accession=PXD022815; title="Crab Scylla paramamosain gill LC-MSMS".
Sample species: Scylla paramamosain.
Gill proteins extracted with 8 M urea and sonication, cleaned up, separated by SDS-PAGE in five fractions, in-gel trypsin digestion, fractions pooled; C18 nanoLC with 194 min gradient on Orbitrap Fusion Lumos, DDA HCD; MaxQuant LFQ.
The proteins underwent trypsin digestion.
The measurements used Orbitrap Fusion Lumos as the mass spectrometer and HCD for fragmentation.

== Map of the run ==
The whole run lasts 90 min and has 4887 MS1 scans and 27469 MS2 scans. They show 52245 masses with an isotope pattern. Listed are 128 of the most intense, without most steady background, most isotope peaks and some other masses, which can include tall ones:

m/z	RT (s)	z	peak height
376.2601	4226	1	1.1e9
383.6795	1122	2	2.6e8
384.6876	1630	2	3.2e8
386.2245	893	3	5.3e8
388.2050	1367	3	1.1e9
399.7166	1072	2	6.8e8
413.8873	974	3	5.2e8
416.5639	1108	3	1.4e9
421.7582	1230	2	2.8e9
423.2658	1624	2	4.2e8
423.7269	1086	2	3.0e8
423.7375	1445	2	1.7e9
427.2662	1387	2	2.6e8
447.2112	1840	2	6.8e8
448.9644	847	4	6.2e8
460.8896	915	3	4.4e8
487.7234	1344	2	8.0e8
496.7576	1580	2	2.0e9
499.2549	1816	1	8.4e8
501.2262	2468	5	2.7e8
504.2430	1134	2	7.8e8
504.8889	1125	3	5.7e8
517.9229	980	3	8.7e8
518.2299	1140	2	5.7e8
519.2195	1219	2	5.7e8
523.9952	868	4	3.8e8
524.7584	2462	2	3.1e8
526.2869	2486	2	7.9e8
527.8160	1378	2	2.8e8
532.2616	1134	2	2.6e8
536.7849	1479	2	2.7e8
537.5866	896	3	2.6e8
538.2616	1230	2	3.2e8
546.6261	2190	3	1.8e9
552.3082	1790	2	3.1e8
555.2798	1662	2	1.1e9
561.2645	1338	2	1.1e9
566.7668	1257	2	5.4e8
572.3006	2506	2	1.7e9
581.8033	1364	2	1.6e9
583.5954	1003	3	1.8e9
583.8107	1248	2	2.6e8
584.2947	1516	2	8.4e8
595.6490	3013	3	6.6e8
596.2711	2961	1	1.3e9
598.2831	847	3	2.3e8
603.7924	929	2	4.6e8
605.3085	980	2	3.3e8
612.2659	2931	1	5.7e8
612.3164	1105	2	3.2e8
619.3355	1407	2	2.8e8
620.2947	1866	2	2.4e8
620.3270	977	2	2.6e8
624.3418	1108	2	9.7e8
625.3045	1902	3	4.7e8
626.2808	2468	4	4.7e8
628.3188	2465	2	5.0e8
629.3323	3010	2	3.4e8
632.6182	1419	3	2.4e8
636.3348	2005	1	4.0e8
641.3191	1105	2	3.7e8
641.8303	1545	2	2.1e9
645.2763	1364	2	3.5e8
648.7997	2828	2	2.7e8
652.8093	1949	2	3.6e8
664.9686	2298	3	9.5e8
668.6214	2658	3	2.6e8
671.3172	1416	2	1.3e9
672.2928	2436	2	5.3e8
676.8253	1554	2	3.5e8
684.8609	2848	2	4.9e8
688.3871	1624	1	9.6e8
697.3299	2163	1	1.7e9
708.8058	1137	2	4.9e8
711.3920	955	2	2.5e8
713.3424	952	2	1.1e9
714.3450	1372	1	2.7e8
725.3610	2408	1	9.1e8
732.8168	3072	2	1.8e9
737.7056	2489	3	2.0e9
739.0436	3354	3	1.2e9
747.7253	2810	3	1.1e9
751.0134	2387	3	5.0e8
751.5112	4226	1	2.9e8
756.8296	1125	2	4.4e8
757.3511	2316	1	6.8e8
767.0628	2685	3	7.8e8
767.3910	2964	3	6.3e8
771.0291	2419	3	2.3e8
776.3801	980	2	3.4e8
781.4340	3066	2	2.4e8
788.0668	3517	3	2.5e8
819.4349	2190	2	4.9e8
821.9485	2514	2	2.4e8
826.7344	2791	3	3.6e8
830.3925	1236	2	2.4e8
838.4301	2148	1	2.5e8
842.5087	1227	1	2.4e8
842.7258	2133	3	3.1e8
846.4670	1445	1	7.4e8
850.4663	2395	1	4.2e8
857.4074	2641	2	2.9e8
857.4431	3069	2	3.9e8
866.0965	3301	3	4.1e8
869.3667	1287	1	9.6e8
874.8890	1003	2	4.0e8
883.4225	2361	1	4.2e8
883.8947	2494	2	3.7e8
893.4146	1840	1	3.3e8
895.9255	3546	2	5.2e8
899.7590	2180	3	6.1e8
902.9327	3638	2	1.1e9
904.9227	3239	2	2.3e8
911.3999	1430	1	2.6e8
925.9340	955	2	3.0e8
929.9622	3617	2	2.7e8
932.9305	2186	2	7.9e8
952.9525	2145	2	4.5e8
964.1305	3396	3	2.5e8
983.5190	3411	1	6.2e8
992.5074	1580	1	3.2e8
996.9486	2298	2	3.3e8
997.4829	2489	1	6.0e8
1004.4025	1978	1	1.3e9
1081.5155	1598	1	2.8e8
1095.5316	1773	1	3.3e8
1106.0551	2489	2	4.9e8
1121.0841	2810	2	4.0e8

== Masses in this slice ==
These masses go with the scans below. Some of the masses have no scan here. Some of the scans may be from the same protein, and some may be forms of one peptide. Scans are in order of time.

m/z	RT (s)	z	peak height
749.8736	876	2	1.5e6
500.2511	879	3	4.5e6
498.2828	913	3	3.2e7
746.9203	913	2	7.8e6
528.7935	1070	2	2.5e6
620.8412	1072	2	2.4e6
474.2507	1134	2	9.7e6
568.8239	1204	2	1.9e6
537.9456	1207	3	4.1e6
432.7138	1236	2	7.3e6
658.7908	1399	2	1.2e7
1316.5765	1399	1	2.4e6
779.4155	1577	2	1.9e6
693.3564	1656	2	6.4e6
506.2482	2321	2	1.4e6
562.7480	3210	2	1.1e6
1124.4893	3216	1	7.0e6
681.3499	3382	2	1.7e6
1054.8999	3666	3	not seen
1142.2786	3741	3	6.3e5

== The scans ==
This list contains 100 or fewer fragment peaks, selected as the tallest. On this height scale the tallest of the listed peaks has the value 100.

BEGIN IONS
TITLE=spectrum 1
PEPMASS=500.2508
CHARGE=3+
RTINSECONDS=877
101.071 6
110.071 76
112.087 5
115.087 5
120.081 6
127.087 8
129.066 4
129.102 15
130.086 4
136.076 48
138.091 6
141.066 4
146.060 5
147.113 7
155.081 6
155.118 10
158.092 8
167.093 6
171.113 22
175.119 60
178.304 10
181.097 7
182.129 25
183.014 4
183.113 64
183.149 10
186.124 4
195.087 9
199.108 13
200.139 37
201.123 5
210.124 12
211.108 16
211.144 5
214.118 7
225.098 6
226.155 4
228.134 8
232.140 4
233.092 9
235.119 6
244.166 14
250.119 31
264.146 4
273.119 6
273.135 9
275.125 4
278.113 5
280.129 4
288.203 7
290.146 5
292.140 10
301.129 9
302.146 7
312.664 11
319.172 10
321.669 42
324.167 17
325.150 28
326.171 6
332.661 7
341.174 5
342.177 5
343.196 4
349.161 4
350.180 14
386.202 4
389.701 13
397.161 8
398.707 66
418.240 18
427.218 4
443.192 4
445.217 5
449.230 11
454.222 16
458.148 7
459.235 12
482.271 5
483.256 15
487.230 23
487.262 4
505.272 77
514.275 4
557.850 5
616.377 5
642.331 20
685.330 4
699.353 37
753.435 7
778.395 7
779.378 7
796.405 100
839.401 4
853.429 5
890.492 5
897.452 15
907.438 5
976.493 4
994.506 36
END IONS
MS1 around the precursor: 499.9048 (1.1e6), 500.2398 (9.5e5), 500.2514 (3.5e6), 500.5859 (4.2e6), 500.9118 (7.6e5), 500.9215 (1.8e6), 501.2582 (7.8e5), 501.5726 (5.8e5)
Explained peaks: 175.119 y1 +R, 232.140 y2 +G, 319.172 y3 +S, 418.240 y4 +V, 505.272 y5 +S, 642.331 y6 +H, 321.669 y6 2+, 699.353 y7 +G, 350.180 y7 2+, 796.405 y8 +P, 398.707 y8 2+, 897.452 y9 +T, 449.230 y9 2+, 994.506 y10 +P, 228.134 b2 +QV, 342.177 b3 +N, 158.092 y1-NH3, 302.146 y3-NH3, 487.262 y5-H2O, 312.664 y6-H2O 2+, 341.174 y7-H2O 2+, 778.395 y8-H2O, 779.378 y8-NH3, 389.701 y8-H2O 2+, 976.493 y10-H2O, 210.124 b2-H2O, 211.108 b2-NH3, 324.167 b3-H2O, 325.150 b3-NH3, 487.230 b4-H2O, 685.330 b6-H2O, 839.401 b8-H2O, 101.071 a1, 200.139 a2, 127.087 internal PG-CO, 155.081 internal PG, 167.093 internal GH-CO, 171.113 internal PT-CO, 181.097 internal PT-H2O, 186.124 internal VN-CO, 195.087 internal GH, 199.108 internal PT, 214.118 internal VN, 225.098 internal HS, 250.119 internal NY-CO, 278.113 internal NY, 292.140 internal PGH, 110.071 imm. H, 112.087 imm. R-NH3, 136.076 imm. Y
Call: QVNYPTPGHSVSGR, 99%
Protein: Basement membrane-specific heparan sulfate proteoglycan core protein (O3P69_003490, A0AAW0UMJ9)

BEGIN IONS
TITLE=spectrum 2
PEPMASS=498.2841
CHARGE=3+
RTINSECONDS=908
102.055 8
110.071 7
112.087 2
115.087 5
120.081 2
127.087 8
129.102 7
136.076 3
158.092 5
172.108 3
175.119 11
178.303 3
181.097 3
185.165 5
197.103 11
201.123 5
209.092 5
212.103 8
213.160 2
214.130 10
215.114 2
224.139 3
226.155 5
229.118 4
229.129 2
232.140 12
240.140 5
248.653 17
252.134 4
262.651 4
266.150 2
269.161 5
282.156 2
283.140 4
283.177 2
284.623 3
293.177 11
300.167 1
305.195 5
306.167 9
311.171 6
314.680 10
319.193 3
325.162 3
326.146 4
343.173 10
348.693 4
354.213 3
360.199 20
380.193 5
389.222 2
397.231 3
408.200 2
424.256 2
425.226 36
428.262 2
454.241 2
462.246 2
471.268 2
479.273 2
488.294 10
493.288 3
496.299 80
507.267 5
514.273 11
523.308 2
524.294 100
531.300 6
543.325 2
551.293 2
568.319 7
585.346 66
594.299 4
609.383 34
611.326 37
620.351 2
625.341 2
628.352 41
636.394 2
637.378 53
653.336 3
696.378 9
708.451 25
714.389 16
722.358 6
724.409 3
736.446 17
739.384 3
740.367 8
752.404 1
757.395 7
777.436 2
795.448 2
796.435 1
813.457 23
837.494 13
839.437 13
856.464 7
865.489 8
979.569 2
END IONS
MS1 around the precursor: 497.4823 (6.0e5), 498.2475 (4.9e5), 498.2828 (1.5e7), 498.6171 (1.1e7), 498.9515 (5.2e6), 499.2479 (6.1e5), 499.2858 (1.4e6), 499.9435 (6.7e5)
Explained peaks: 175.119 y1 +R, 232.140 y2 +G, 360.199 y3 +Q, 531.300 y4 +K[Carbamyl], 266.150 y4 2+, 628.352 y5 +P, 314.680 y5 2+, 757.395 y6 +E, 856.464 y7 +V, 479.273 y12 3+, 214.130 b2 +GR, 425.226 b4 +PN, 524.294 b5 +V, 262.651 b5 2+, 637.378 b6 +I, 319.193 b6 2+, 736.446 b7 +V, 865.489 b8 +E, 158.092 y1-NH3, 215.114 y2-NH3, 343.173 y3-NH3, 514.273 y4-NH3, 611.326 y5-NH3, 306.167 y5-NH3 2+, 739.384 y6-H2O, 740.367 y6-NH3, 839.437 y7-NH3, 197.103 b2-NH3, 408.200 b4-NH3, 507.267 b5-NH3, 620.351 b6-NH3, 397.231 a4, 496.299 a5, 609.383 a6, 708.451 a7, 837.494 a8, 185.165 internal VI-CO, 201.123 internal VE-CO, 212.103 internal PN, 213.160 internal VI, 229.118 internal VE, 269.161 internal PK[Carbamyl], 300.167 internal K[Carbamyl]Q, 311.171 internal PNV, 424.256 internal PNVI, 454.241 internal PK[Carbamyl]QG, 102.055 imm. E, 112.087 imm. R-NH3
Call: GRPNVIVEPK[Carbamyl]QGR, 90%
Protein: Basement membrane-specific heparan sulfate proteoglycan core protein (O3P69_003490, A0AAW0UMJ9)

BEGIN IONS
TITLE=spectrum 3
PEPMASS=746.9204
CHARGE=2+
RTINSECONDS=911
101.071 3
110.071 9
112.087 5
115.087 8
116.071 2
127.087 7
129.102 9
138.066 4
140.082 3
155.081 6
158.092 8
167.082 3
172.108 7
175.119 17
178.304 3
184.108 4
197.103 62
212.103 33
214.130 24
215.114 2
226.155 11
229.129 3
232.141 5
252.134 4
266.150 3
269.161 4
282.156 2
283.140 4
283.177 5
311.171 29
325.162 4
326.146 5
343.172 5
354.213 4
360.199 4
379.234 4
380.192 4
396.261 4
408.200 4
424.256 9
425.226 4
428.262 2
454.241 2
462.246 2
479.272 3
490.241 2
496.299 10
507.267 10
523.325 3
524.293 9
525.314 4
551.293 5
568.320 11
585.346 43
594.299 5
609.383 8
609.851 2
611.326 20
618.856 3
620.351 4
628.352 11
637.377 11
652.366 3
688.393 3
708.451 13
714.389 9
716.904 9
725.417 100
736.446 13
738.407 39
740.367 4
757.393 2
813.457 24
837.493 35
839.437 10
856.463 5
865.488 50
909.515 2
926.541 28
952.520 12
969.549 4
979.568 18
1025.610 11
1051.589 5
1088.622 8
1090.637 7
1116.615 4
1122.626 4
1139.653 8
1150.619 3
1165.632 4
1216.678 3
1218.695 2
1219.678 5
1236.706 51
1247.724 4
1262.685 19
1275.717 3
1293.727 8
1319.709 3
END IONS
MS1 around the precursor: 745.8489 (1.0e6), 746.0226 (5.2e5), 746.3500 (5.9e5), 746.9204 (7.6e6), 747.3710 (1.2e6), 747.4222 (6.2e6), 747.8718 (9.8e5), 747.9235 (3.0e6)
Same neutral mass as scan 2, at another charge and at about the same time. The peaks in common include that scan's b7, b8, y1, y2, y3, y5, y6 and y7.
Explained peaks: 175.119 y1 +R, 232.141 y2 +G, 360.199 y3 +Q, 628.352 y5 +PK[Carbamyl], 757.393 y6 +E, 856.463 y7 +V, 969.549 y8 +I, 214.130 b2 +GR, 425.226 b4 +PN, 524.293 b5 +V, 637.377 b6 +I, 736.446 b7 +V, 865.488 b8 +E, 158.092 y1-NH3, 215.114 y2-NH3, 343.172 y3-NH3, 611.326 y5-NH3, 740.367 y6-NH3, 839.437 y7-NH3, 952.520 y8-NH3, 1051.589 y9-NH3, 1165.632 y10-NH3, 1262.685 y11-NH3, 197.103 b2-NH3, 408.200 b4-NH3, 507.267 b5-NH3, 620.351 b6-NH3, 1116.615 b10-NH3, 496.299 a5, 609.383 a6, 708.451 a7, 837.493 a8, 738.407 prec-NH3 2+, 311.171 internal PNV, 424.256 internal PNVI, 454.241 internal PK[Carbamyl]QG, 523.325 internal PNVIV, 652.366 internal PNVIVE, 101.071 imm. Q, 112.087 imm. R-NH3
Call: GRPNVIVEPK[Carbamyl]QGR, 90%
Protein: Basement membrane-specific heparan sulfate proteoglycan core protein (O3P69_003490, A0AAW0UMJ9)

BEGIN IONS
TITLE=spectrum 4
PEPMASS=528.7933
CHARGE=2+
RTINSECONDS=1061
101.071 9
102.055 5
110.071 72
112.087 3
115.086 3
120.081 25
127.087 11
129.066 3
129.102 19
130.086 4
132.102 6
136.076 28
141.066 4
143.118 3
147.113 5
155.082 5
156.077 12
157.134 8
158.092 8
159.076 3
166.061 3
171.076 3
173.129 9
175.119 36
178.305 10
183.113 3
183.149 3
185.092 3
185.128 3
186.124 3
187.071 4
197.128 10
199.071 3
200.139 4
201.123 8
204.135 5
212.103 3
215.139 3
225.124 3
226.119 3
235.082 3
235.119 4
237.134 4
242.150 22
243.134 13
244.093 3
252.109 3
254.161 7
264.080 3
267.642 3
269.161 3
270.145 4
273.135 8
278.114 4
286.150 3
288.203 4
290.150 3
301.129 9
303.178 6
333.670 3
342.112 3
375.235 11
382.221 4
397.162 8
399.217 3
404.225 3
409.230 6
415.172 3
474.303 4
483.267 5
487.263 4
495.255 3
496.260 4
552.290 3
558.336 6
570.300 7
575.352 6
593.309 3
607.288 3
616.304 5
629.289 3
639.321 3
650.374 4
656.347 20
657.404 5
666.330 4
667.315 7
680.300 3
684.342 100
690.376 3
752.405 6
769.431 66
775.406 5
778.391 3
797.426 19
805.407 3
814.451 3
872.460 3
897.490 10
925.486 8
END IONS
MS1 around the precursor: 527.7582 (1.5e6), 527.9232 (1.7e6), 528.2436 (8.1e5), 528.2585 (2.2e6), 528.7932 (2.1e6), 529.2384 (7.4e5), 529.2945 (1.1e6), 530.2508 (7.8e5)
Explained peaks: 132.102 y1 +I, 254.161 b2 +RP, 382.221 b3 +Q, 483.267 b4 +T, 570.300 b5 +S, 684.342 b6 +N, 797.426 b7 +I, 399.217 b7 2+, 925.486 b8 +Q, 242.150 y2-H2O, 243.134 y2-NH3, 237.134 b2-NH3, 552.290 b5-H2O, 666.330 b6-H2O, 667.315 b6-NH3, 333.670 b6-H2O 2+, 656.347 a6, 769.431 a7, 897.490 a8, 101.071 imm. Q, 112.087 imm. R-NH3
Call: RPQTSNIQI, 99%
Protein: Basement membrane-specific heparan sulfate proteoglycan core protein (O3P69_003490, A0AAW0UMJ9)

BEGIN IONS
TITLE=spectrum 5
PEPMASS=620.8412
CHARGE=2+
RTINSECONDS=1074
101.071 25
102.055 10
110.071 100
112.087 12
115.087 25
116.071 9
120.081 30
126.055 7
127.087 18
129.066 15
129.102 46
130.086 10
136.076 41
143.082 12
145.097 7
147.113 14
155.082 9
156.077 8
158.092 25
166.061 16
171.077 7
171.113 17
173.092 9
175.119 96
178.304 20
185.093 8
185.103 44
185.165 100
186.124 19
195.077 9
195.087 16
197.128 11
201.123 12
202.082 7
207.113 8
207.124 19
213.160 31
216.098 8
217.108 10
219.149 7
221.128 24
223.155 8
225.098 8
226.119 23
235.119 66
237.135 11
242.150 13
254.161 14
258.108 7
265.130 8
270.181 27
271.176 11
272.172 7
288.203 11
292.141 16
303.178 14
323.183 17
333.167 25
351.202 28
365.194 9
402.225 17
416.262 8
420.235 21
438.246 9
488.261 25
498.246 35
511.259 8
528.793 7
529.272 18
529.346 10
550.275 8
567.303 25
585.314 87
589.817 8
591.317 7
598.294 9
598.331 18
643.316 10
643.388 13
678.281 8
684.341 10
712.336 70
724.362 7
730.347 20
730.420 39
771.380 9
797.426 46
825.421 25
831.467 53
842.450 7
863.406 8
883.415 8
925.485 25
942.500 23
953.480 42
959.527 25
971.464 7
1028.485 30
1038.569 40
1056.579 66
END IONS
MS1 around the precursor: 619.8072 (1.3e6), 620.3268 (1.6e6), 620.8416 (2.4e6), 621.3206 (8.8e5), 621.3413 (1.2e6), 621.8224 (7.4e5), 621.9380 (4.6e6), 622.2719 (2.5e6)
Explained peaks: 175.119 y1 +R, 288.203 y2 +I, 416.262 y3 +Q, 529.346 y4 +I, 643.388 y5 +N, 730.420 y6 +S, 831.467 y7 +T, 959.527 y8 +Q, 1056.579 y9 +P, 528.793 y9 2+, 185.103 b1 +[Formyl]-R, 511.259 b4 +PQT, 598.294 b5 +S, 712.336 b6 +N, 825.421 b7 +I, 953.480 b8 +Q, 158.092 y1-NH3, 271.176 y2-NH3, 942.500 y8-NH3, 1038.569 y9-H2O, 265.130 b2-NH3, 254.161 a2, 684.341 a6, 797.426 a7, 925.485 a8, 101.071 imm. Q, 112.087 imm. R-NH3
Call: [Formyl]-RPQTSNIQIR, 90%
Protein: Basement membrane-specific heparan sulfate proteoglycan core protein (O3P69_003490, A0AAW0UMJ9)

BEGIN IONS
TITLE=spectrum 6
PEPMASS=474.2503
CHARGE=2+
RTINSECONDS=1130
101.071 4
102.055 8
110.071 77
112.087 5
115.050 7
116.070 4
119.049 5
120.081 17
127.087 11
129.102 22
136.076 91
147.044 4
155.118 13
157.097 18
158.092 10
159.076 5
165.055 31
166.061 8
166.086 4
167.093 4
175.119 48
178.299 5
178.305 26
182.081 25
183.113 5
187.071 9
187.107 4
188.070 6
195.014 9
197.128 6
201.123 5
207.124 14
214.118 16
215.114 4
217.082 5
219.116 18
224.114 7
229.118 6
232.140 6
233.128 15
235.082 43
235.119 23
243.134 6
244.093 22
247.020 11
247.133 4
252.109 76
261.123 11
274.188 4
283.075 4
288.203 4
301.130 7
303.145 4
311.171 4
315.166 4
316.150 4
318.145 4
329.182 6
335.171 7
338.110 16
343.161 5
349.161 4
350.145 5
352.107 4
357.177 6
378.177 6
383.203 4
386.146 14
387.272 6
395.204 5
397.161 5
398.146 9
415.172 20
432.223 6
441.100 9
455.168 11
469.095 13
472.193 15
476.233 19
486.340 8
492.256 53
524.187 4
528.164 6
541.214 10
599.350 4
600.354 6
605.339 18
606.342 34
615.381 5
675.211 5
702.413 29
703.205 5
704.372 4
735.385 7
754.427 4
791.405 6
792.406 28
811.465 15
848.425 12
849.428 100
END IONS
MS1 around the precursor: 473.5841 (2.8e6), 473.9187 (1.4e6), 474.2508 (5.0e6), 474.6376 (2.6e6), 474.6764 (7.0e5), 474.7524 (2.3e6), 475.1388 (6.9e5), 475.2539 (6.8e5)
Explained peaks: 175.119 y1 +R, 232.140 y2 +G, 395.204 y3 +Y, 492.256 y4 +P, 605.339 y5 +L, 791.405 y7 +GE, 848.425 y8 +G, 157.097 b2 +VG, 214.118 b3 +G, 343.161 b4 +E, 158.092 y1-NH3, 215.114 y2-NH3, 378.177 y3-NH3, 129.102 a2, 315.166 a4, 244.093 internal GGE, 318.145 internal PYG, 357.177 internal GGEL, 102.055 imm. E, 112.087 imm. R-NH3, 136.076 imm. Y
Call: VGGELPYGR, 99%
Protein: Basement membrane-specific heparan sulfate proteoglycan core protein (O3P69_003490, A0AAW0UMJ9)

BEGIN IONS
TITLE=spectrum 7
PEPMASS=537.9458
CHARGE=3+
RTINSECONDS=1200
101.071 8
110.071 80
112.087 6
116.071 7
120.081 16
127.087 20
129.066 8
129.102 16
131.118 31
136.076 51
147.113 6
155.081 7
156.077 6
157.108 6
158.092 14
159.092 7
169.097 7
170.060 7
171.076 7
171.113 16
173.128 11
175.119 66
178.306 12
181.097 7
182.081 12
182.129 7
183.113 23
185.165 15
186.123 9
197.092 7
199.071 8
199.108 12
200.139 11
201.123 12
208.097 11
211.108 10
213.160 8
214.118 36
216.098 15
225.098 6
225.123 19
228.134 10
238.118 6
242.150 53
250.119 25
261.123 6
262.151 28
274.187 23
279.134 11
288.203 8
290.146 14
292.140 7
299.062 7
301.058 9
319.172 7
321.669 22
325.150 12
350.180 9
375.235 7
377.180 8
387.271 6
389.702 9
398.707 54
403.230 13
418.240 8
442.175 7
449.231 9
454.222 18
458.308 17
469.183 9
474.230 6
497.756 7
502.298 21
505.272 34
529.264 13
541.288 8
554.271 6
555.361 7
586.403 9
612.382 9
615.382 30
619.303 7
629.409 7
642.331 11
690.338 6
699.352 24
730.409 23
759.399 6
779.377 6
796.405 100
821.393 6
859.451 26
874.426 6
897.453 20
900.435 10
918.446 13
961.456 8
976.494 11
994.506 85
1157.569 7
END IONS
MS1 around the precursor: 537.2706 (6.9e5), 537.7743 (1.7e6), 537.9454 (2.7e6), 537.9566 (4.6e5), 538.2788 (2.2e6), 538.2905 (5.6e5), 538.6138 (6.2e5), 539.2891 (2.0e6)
Against scan 1, this peptide measures about 113.08 Da heavier. Recurring here: scan 1's y6 2+, y7, y7 2+, y8, y8 2+, y9, y9 2+ and y10.
Explained peaks: 175.119 y1 +R, 319.172 y3 +SG, 418.240 y4 +V, 505.272 y5 +S, 642.331 y6 +H, 321.669 y6 2+, 699.352 y7 +G, 350.180 y7 2+, 796.405 y8 +P, 398.707 y8 2+, 897.453 y9 +T, 449.231 y9 2+, 994.506 y10 +P, 497.756 y10 2+, 1157.569 y11 +Y, 242.150 b2 +LQ, 157.108 y1-H2O, 158.092 y1-NH3, 779.377 y8-NH3, 389.702 y8-H2O 2+, 976.494 y10-H2O, 225.123 b2-NH3, 127.087 internal PG-CO, 155.081 internal PG, 171.113 internal PT-CO, 181.097 internal PT-H2O, 186.123 internal VN-CO, 199.108 internal PT, 200.139 internal QV-CO, 214.118 internal VN, 225.098 internal HS, 228.134 internal QV, 261.123 internal YP, 292.140 internal PGH, 377.180 internal VNY, 474.230 internal VNYP, 101.071 imm. Q, 110.071 imm. H, 112.087 imm. R-NH3, 136.076 imm. Y
Call: LQVNYPTPGHSVSGR, 99%
Protein: Basement membrane-specific heparan sulfate proteoglycan core protein (O3P69_003490, A0AAW0UMJ9)

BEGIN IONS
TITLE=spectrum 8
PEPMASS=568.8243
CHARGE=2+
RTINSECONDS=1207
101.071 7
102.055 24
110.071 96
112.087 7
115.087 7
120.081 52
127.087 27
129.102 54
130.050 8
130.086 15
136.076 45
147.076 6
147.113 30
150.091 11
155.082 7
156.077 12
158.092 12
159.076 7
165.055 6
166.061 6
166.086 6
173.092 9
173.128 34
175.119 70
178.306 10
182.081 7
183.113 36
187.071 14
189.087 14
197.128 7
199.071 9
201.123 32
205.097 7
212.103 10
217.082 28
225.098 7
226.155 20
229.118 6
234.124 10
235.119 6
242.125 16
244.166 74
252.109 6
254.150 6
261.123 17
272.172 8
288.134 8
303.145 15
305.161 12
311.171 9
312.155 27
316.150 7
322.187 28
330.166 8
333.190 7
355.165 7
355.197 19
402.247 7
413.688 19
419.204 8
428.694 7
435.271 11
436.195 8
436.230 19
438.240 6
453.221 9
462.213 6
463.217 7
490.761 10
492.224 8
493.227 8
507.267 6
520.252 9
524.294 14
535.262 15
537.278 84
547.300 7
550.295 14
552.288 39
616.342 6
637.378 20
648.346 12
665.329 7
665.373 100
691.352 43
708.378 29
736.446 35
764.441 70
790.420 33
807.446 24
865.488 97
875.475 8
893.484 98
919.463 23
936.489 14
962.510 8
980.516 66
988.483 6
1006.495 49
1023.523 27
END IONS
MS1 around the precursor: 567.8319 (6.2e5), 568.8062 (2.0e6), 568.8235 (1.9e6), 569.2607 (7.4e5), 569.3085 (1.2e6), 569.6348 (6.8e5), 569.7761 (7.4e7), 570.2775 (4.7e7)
Explained peaks: 147.113 y1 +K, 244.166 y2 +P, 242.125 b2 +[Formyl]-GR, 453.221 b4 +PN, 552.288 b5 +V, 665.373 b6 +I, 333.190 b6 2+, 764.441 b7 +V, 893.484 b8 +E, 129.102 y1-H2O, 130.086 y1-NH3, 226.155 y2-H2O, 355.197 y3-H2O, 225.098 b2-NH3, 436.195 b4-NH3, 535.262 b5-NH3, 648.346 b6-NH3, 875.475 b8-H2O, 438.240 b8-H2O 2+, 524.294 a5, 637.378 a6, 736.446 a7, 865.488 a8, 311.171 internal PNV, 102.055 imm. E, 112.087 imm. R-NH3
Call: [Formyl]-GRPNVIVEPK, 60%
Protein: Basement membrane-specific heparan sulfate proteoglycan core protein (O3P69_003490, A0AAW0UMJ9), if the peptide is right

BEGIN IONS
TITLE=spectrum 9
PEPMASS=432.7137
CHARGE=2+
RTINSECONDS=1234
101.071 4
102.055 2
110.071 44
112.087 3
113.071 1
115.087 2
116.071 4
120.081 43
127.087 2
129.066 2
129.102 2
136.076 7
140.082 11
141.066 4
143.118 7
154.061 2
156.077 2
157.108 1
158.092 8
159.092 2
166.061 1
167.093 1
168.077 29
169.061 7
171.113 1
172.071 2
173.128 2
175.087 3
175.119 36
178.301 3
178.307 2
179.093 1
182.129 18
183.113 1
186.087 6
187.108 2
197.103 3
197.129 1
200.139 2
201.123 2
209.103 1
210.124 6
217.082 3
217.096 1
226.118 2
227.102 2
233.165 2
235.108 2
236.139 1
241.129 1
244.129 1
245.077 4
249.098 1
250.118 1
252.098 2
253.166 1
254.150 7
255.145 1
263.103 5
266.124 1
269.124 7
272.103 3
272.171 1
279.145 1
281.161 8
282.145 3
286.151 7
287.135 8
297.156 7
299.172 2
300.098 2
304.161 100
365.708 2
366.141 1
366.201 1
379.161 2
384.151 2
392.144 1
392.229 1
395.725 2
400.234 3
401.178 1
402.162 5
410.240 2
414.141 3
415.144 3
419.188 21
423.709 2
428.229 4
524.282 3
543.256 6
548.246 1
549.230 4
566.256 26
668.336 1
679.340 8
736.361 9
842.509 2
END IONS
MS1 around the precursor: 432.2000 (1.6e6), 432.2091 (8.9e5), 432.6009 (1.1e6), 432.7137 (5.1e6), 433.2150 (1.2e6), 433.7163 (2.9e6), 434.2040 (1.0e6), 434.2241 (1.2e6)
Explained peaks: 175.119 y1 +R, 304.161 y2 +E, 419.188 y3 +D, 566.256 y4 +F, 679.340 y5 +I, 736.361 y6 +G, 186.087 b2 +QG, 299.172 b3 +I, 157.108 y1-H2O, 286.151 y2-H2O, 287.135 y2-NH3, 401.178 y3-H2O, 402.162 y3-NH3, 548.246 y4-H2O, 549.230 y4-NH3, 168.077 b2-H2O, 169.061 b2-NH3, 281.161 b3-H2O, 282.145 b3-NH3, 428.229 b4-H2O, 543.256 b5-H2O, 101.071 a1, 158.092 a2, 423.709 prec-H2O 2+, 143.118 internal GI-CO, 171.113 internal GI, 217.082 internal DE-CO, 235.108 internal FD-CO, 245.077 internal DE, 263.103 internal FD, 392.144 internal FDE, 102.055 imm. E, 112.087 imm. R-NH3, 120.081 imm. F
Call: QGIFDER, 99%
Protein: Basement membrane-specific heparan sulfate proteoglycan core protein (O3P69_003490, A0AAW0UMJ9)

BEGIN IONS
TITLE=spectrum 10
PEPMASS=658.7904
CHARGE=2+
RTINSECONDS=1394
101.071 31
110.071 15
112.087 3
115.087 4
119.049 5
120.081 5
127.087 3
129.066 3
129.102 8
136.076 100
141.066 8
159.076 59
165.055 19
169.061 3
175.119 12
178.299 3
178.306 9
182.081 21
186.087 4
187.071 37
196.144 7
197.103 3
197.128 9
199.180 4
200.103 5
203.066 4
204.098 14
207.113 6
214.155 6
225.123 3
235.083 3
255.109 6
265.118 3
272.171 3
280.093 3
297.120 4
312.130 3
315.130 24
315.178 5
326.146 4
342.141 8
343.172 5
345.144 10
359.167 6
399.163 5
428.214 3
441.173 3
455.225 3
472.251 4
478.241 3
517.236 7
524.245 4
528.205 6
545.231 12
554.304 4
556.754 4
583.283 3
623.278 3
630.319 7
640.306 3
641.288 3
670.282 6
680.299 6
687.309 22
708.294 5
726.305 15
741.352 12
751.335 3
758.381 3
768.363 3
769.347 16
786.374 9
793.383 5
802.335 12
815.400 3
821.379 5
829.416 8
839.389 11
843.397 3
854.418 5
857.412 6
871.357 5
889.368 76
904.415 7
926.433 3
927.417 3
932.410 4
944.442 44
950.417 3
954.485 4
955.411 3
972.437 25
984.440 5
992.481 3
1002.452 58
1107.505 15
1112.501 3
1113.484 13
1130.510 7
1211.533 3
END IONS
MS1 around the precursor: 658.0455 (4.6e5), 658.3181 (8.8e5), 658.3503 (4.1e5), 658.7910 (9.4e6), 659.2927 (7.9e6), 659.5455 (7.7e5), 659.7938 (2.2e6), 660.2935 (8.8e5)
Explained peaks: 182.081 y1 +Y, 345.144 y2 +Y, 687.309 y5 +RGE, 802.335 y6 +D, 889.368 y7 +S, 1002.452 y8 +L, 1130.510 y9 +Q, 187.071 b2 +DA, 315.130 b3 +Q, 428.214 b4 +L, 786.374 b7 +SDR, 843.397 b8 +G, 972.437 b9 +E, 670.282 y5-NH3, 871.357 y7-H2O, 984.440 y8-H2O, 1112.501 y9-H2O, 1113.484 y9-NH3, 556.754 y9-H2O 2+, 169.061 b2-H2O, 297.120 b3-H2O, 768.363 b7-H2O, 769.347 b7-NH3, 955.411 b9-NH3, 159.076 a2, 758.381 a7, 815.400 a8, 944.442 a9, 200.103 internal AQ, 203.066 internal SD, 343.172 internal RGE, 359.167 internal SDR, 472.251 internal LSDR, 101.071 imm. Q, 112.087 imm. R-NH3, 136.076 imm. Y
Call: DAQLSDRGEYY, 99%
Protein: Basement membrane-specific heparan sulfate proteoglycan core protein (O3P69_003490, A0AAW0UMJ9)

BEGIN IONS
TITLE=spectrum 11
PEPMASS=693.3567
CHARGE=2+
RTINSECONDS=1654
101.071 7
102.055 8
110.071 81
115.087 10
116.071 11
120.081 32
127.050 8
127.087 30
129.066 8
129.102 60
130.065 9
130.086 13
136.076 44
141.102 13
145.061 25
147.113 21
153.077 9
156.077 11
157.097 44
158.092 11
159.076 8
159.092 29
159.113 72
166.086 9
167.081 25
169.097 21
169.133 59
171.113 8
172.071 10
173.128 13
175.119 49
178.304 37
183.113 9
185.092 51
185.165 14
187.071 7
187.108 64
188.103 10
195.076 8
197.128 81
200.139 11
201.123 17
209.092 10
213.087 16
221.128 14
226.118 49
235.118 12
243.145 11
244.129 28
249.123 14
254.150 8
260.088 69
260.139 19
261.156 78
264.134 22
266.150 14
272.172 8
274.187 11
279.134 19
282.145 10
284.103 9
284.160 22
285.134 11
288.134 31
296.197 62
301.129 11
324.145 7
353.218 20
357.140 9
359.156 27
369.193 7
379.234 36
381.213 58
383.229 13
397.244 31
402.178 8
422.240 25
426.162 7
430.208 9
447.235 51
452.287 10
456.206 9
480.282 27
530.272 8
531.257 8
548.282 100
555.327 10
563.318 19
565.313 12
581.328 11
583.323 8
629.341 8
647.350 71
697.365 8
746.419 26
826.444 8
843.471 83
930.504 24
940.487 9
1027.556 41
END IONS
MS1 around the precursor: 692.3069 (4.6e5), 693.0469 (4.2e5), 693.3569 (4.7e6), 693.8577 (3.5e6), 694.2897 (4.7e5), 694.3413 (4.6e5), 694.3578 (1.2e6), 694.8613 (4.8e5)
Explained peaks: 147.113 y1 +K, 261.156 y2 +N, 447.235 y3 +W, 548.282 y4 +T, 647.350 y5 +V, 746.419 y6 +V, 843.471 y7 +P, 422.240 y7 2+, 930.504 y8 +S, 1027.556 y9 +P, 187.108 b2 +VS, 244.129 b3 +G, 359.156 b4 +D, 456.206 b5 +P, 129.102 y1-H2O, 130.086 y1-NH3, 243.145 y2-H2O, 430.208 y3-NH3, 530.272 y4-H2O, 531.257 y4-NH3, 629.341 y5-H2O, 826.444 y7-NH3, 169.097 b2-H2O, 226.118 b3-H2O, 159.113 a2, 260.088 internal SGD, 264.134 internal PSP-H2O, 266.150 internal SPV-H2O, 282.145 internal PSP, 284.160 internal SPV, 296.197 internal PVV, 357.140 internal SGDP, 381.213 internal PSPV, 383.229 internal SPVV, 397.244 internal PVVT, 402.178 internal TWN, 480.282 internal PSPVV, 581.328 internal PSPVVT, 583.323 internal PVVTW, 697.365 internal PVVTWN, 159.092 imm. W
Call: VSGDPSPVVTWNK, 99%
Protein: Basement membrane-specific heparan sulfate proteoglycan core protein (O3P69_003490, A0AAW0UMJ9)

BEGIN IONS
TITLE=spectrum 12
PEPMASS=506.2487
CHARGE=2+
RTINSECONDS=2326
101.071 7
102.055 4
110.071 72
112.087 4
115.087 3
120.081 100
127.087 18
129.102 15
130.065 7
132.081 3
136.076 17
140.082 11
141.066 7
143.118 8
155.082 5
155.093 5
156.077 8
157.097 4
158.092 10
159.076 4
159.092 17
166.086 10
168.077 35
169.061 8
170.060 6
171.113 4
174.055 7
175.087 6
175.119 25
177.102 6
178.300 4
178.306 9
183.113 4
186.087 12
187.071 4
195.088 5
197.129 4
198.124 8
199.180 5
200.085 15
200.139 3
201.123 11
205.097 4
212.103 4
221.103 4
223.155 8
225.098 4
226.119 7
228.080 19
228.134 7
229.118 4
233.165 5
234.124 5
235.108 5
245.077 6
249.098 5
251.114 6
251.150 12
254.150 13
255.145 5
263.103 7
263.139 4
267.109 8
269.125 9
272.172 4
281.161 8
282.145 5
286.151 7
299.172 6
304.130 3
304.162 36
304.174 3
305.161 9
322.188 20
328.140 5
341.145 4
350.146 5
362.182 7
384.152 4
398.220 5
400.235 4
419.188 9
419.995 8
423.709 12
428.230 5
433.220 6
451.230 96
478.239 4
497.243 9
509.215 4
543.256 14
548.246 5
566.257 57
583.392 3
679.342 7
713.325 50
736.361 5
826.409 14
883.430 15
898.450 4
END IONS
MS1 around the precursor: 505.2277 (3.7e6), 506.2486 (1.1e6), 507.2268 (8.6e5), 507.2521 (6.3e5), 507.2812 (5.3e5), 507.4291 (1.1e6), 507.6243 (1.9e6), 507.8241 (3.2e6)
Compared with scan 9, the neutral mass is about 147.07 Da heavier. Shared peaks include scan 9's b2 and b3. Moved by the same mass: that scan's y1 to 322.188 (y2 here), y2 to 451.230 (y3 here), y3 to 566.257 (y4 here), y4 to 713.325 (y5 here), y5 to 826.409 (y6 here).
Explained peaks: 166.086 y1 +F, 322.188 y2 +R, 451.230 y3 +E, 566.257 y4 +D, 713.325 y5 +F, 826.409 y6 +I, 883.430 y7 +G, 186.087 b2 +QG, 299.172 b3 +I, 423.709 b7 2+, 304.174 y2-H2O, 305.161 y2-NH3, 433.220 y3-H2O, 548.246 y4-H2O, 168.077 b2-H2O, 169.061 b2-NH3, 281.161 b3-H2O, 282.145 b3-NH3, 428.230 b4-H2O, 543.256 b5-H2O, 101.071 a1, 158.092 a2, 497.243 prec-H2O 2+, 143.118 internal GI-CO, 171.113 internal GI, 235.108 internal FD-CO, 245.077 internal DE, 263.103 internal FD, 286.151 internal ER, 102.055 imm. E, 112.087 imm. R-NH3, 120.081 imm. F
Call: QGIFDERF, 99%
Protein: Basement membrane-specific heparan sulfate proteoglycan core protein (O3P69_003490, A0AAW0UMJ9)

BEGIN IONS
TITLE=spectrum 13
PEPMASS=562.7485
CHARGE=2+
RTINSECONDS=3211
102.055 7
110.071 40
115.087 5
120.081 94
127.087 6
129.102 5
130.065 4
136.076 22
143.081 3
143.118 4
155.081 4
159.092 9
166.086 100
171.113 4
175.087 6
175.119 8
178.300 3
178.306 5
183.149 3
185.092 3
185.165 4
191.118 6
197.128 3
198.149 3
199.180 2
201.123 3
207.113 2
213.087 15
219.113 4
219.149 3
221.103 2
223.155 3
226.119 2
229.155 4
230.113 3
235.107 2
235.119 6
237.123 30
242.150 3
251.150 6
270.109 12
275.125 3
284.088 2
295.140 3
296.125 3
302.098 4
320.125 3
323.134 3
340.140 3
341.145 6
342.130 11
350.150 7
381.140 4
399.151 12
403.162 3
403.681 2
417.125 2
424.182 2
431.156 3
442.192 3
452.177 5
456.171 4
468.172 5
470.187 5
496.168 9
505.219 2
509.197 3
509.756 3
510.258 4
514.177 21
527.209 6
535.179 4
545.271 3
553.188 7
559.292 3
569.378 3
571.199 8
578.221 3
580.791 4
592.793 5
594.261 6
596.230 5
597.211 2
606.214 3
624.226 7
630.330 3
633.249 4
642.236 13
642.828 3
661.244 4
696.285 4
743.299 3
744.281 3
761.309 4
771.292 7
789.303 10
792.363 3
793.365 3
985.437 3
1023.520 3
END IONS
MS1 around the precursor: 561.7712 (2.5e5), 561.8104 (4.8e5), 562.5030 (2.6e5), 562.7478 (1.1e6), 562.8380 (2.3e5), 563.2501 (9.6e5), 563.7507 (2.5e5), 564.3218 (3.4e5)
Explained peaks: 166.086 y1 +F, 237.123 y2 +A, 226.119 b3 +AGP, 341.145 b4 +D, 470.187 b5 +E, 527.209 b6 +G, 642.236 b7 +D, 789.303 b8 +F, 219.113 y2-H2O, 323.134 b4-H2O, 452.177 b5-H2O, 509.197 b6-H2O, 624.226 b7-H2O, 771.292 b8-H2O, 442.192 a5, 761.309 a8, 270.109 internal GPD, 284.088 internal DEG-H2O, 302.098 internal DEG, 320.125 internal GDF, 342.130 internal PDE, 399.151 internal GPDE, 417.125 internal DEGD, 514.177 internal PDEGD, 661.244 internal PDEGDF, 102.055 imm. E, 120.081 imm. F
Call: AGPDEGDFVAF, 99%
Protein: Basement membrane-specific heparan sulfate proteoglycan core protein (O3P69_003490, A0AAW0UMJ9)

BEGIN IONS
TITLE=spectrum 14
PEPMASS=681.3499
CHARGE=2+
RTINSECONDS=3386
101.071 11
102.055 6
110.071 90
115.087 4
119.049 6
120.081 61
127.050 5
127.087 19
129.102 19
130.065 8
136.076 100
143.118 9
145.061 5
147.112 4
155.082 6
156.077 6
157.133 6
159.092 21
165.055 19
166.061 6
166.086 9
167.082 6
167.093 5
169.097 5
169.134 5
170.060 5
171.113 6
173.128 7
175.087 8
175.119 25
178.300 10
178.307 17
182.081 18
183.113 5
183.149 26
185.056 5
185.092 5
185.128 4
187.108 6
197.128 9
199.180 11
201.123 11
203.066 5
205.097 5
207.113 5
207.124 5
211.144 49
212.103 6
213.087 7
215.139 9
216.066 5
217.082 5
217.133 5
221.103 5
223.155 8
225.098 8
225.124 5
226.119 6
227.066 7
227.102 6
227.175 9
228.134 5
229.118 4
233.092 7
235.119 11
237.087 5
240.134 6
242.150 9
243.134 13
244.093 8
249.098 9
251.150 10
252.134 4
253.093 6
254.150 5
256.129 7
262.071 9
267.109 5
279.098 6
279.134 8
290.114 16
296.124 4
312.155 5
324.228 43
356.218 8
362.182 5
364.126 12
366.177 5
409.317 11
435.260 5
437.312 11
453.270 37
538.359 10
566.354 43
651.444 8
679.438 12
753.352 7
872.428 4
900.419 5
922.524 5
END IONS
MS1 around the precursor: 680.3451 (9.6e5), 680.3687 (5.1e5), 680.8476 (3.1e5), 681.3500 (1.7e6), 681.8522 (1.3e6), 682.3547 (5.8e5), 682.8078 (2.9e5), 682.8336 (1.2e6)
Explained peaks: 182.081 y1 +Y, 296.124 y2 +N, 211.144 b2 +LP, 324.228 b3 +L, 437.312 b4 +I, 566.354 b5 +E, 679.438 b6 +I, 922.524 b8 +QD, 279.098 y2-NH3, 183.149 a2, 409.317 a4, 538.359 a5, 651.444 a6, 356.218 internal LIE, 453.270 internal PLIE, 101.071 imm. Q, 102.055 imm. E, 136.076 imm. Y
Call: LPLIEIQDSGNY, 99%
Protein: Basement membrane-specific heparan sulfate proteoglycan core protein (O3P69_003490, A0AAW0UMJ9)

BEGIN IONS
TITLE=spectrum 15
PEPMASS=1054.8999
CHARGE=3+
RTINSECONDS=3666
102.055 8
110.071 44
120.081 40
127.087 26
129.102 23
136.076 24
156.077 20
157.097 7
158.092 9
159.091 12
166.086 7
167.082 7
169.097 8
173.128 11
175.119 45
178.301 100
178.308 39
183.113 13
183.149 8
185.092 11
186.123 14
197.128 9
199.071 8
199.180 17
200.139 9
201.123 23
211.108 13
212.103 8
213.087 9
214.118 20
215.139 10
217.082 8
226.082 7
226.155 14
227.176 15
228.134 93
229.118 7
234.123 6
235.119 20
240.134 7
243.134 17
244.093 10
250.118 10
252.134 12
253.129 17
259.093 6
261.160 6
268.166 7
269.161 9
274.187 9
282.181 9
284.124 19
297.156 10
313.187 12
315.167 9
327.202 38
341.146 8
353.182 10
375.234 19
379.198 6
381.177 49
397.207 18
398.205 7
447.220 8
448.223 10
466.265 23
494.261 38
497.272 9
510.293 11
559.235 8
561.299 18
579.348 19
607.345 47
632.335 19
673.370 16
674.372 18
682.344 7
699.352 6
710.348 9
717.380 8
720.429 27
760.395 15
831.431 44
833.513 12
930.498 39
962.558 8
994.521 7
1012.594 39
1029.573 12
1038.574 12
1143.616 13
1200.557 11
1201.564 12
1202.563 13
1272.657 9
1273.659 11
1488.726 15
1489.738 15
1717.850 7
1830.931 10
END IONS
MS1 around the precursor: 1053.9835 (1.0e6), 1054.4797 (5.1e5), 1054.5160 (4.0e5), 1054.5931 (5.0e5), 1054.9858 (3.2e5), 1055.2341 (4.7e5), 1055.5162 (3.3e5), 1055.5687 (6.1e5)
Explained peaks: 175.119 y1 +R, 274.187 y2 +V, 375.234 y3 +T, 561.299 y5 +GE, 632.335 y6 +A, 760.395 y7 +Q, 831.431 y8 +A, 930.498 y9 +V, 1029.573 y10 +V, 1143.616 y11 +N, 1272.657 y12 +E, 1488.726 y14 +SE, 228.134 b2 +IN, 327.202 b3 +V, 994.521 b10, 158.092 y1-NH3, 211.108 b2-NH3, 510.293 b5-NH3, 200.139 a2, 252.134 internal PPG, 284.124 internal PGE, 313.187 internal NVV, 381.177 internal PPGE, 397.207 internal PGEI, 494.261 internal PPGEI, 607.345 internal PPGEII, 102.055 imm. E, 1273.659 y12 isotope, 1489.738 y14 isotope
Call: INVVTSPPGEIIIIEVSEENVVAQAGETVR, 99%
Protein: Basement membrane-specific heparan sulfate proteoglycan core protein (O3P69_003490, A0AAW0UMJ9)

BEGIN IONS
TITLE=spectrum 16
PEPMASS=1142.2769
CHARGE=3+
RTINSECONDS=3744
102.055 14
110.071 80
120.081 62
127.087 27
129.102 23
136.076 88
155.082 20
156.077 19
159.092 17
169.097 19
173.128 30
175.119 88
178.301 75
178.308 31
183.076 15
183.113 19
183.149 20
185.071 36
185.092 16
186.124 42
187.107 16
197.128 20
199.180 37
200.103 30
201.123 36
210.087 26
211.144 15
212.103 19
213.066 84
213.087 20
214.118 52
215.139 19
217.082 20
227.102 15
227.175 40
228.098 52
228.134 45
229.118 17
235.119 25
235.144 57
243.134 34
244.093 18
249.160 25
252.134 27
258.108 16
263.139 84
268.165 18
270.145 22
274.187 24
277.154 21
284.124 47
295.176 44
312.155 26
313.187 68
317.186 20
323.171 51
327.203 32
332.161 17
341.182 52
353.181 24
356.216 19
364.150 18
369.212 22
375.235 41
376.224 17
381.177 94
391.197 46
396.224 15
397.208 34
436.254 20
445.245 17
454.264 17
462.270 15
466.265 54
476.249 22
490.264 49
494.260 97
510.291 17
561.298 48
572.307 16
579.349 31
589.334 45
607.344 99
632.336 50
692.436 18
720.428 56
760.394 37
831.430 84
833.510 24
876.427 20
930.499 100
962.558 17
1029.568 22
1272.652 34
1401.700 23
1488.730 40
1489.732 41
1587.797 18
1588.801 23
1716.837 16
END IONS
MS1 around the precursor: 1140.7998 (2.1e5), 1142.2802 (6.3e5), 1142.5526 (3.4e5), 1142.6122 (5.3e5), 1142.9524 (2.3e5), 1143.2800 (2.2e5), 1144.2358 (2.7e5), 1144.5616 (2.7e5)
Relative to scan 15, the neutral mass is about 262.13 Da heavier. The peaks in common include that scan's y5, y6, y7, y8, y9, y10, y12 and y14. Moved by the same mass: that scan's b2 to 490.264 (b4 here), b3 to 589.334 (b5 here).
Explained peaks: 175.119 y1 +R, 274.187 y2 +V, 375.235 y3 +T, 561.298 y5 +GE, 632.336 y6 +A, 760.394 y7 +Q, 831.430 y8 +A, 930.499 y9 +V, 1029.568 y10 +V, 572.307 y11 2+ +N, 1272.652 y12 +E, 1401.700 y13 +E, 1488.730 y14 +S, 1587.797 y15 +V, 1716.837 y16 +E, 263.139 b2 +VY, 376.224 b3 +I, 490.264 b4 +N, 589.334 b5 +V, 235.144 a2, 462.270 a4, 252.134 internal PPG, 258.108 internal AGE, 284.124 internal PGE, 313.187 internal NVV, 327.203 internal INV, 356.216 internal EII, 381.177 internal PPGE, 391.197 internal YIN, 397.208 internal PGEI, 494.260 internal PPGEI, 510.291 internal PGEII, 607.344 internal PPGEII, 102.055 imm. E, 136.076 imm. Y, 1489.732 y14 isotope, 1588.801 y15 isotope
Call: VYINVVTSPPGEIIIIEVSEENVVAQAGETVR, 99%
Protein: Basement membrane-specific heparan sulfate proteoglycan core protein (O3P69_003490, A0AAW0UMJ9)

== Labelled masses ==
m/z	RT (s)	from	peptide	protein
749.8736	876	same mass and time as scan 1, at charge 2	QVNYPTPGHSVSGR	Basement membrane-specific heparan sulfate proteoglycan core protein (A0AAW0UMJ9)
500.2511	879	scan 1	QVNYPTPGHSVSGR	Basement membrane-specific heparan sulfate proteoglycan core protein (A0AAW0UMJ9)
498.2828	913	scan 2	GRPNVIVEPK[Carbamyl]QGR	Basement membrane-specific heparan sulfate proteoglycan core protein (A0AAW0UMJ9)
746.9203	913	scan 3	GRPNVIVEPK[Carbamyl]QGR	Basement membrane-specific heparan sulfate proteoglycan core protein (A0AAW0UMJ9)
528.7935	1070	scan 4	RPQTSNIQI	Basement membrane-specific heparan sulfate proteoglycan core protein (A0AAW0UMJ9)
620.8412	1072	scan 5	[Formyl]-RPQTSNIQIR	Basement membrane-specific heparan sulfate proteoglycan core protein (A0AAW0UMJ9)
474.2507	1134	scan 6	VGGELPYGR	Basement membrane-specific heparan sulfate proteoglycan core protein (A0AAW0UMJ9)
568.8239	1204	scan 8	[Formyl]-GRPNVIVEPK (uncertain)	Basement membrane-specific heparan sulfate proteoglycan core protein (A0AAW0UMJ9), if the peptide is right
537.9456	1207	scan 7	LQVNYPTPGHSVSGR	Basement membrane-specific heparan sulfate proteoglycan core protein (A0AAW0UMJ9)
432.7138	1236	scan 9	QGIFDER	Basement membrane-specific heparan sulfate proteoglycan core protein (A0AAW0UMJ9)
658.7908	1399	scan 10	DAQLSDRGEYY	Basement membrane-specific heparan sulfate proteoglycan core protein (A0AAW0UMJ9)
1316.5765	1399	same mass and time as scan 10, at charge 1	DAQLSDRGEYY	Basement membrane-specific heparan sulfate proteoglycan core protein (A0AAW0UMJ9)
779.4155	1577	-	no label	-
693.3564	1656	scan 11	VSGDPSPVVTWNK	Basement membrane-specific heparan sulfate proteoglycan core protein (A0AAW0UMJ9)
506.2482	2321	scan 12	QGIFDERF	Basement membrane-specific heparan sulfate proteoglycan core protein (A0AAW0UMJ9)
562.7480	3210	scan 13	AGPDEGDFVAF	Basement membrane-specific heparan sulfate proteoglycan core protein (A0AAW0UMJ9)
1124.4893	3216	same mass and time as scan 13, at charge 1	AGPDEGDFVAF	Basement membrane-specific heparan sulfate proteoglycan core protein (A0AAW0UMJ9)
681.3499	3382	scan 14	LPLIEIQDSGNY	Basement membrane-specific heparan sulfate proteoglycan core protein (A0AAW0UMJ9)
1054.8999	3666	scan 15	INVVTSPPGEIIIIEVSEENVVAQAGETVR	Basement membrane-specific heparan sulfate proteoglycan core protein (A0AAW0UMJ9)
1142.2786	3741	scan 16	VYINVVTSPPGEIIIIEVSEENVVAQAGETVR	Basement membrane-specific heparan sulfate proteoglycan core protein (A0AAW0UMJ9)

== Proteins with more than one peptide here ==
- Scans 1, 2, 3, 4, 5, 6, 7, 9, 10, 11, 12, 13, 14, 15 and 16: 14 peptides of Basement membrane-specific heparan sulfate proteoglycan core protein (O3P69_003490, A0AAW0UMJ9). These scans cover residues 1056-1064, 1109-1121, 1169-1179, 1193-1224, 1322-1334, 1517-1531, 1820-1831, 1853-1862, 1927-1934 and 2069-2079 of its 2735 residues. Scan 8 may belong here too.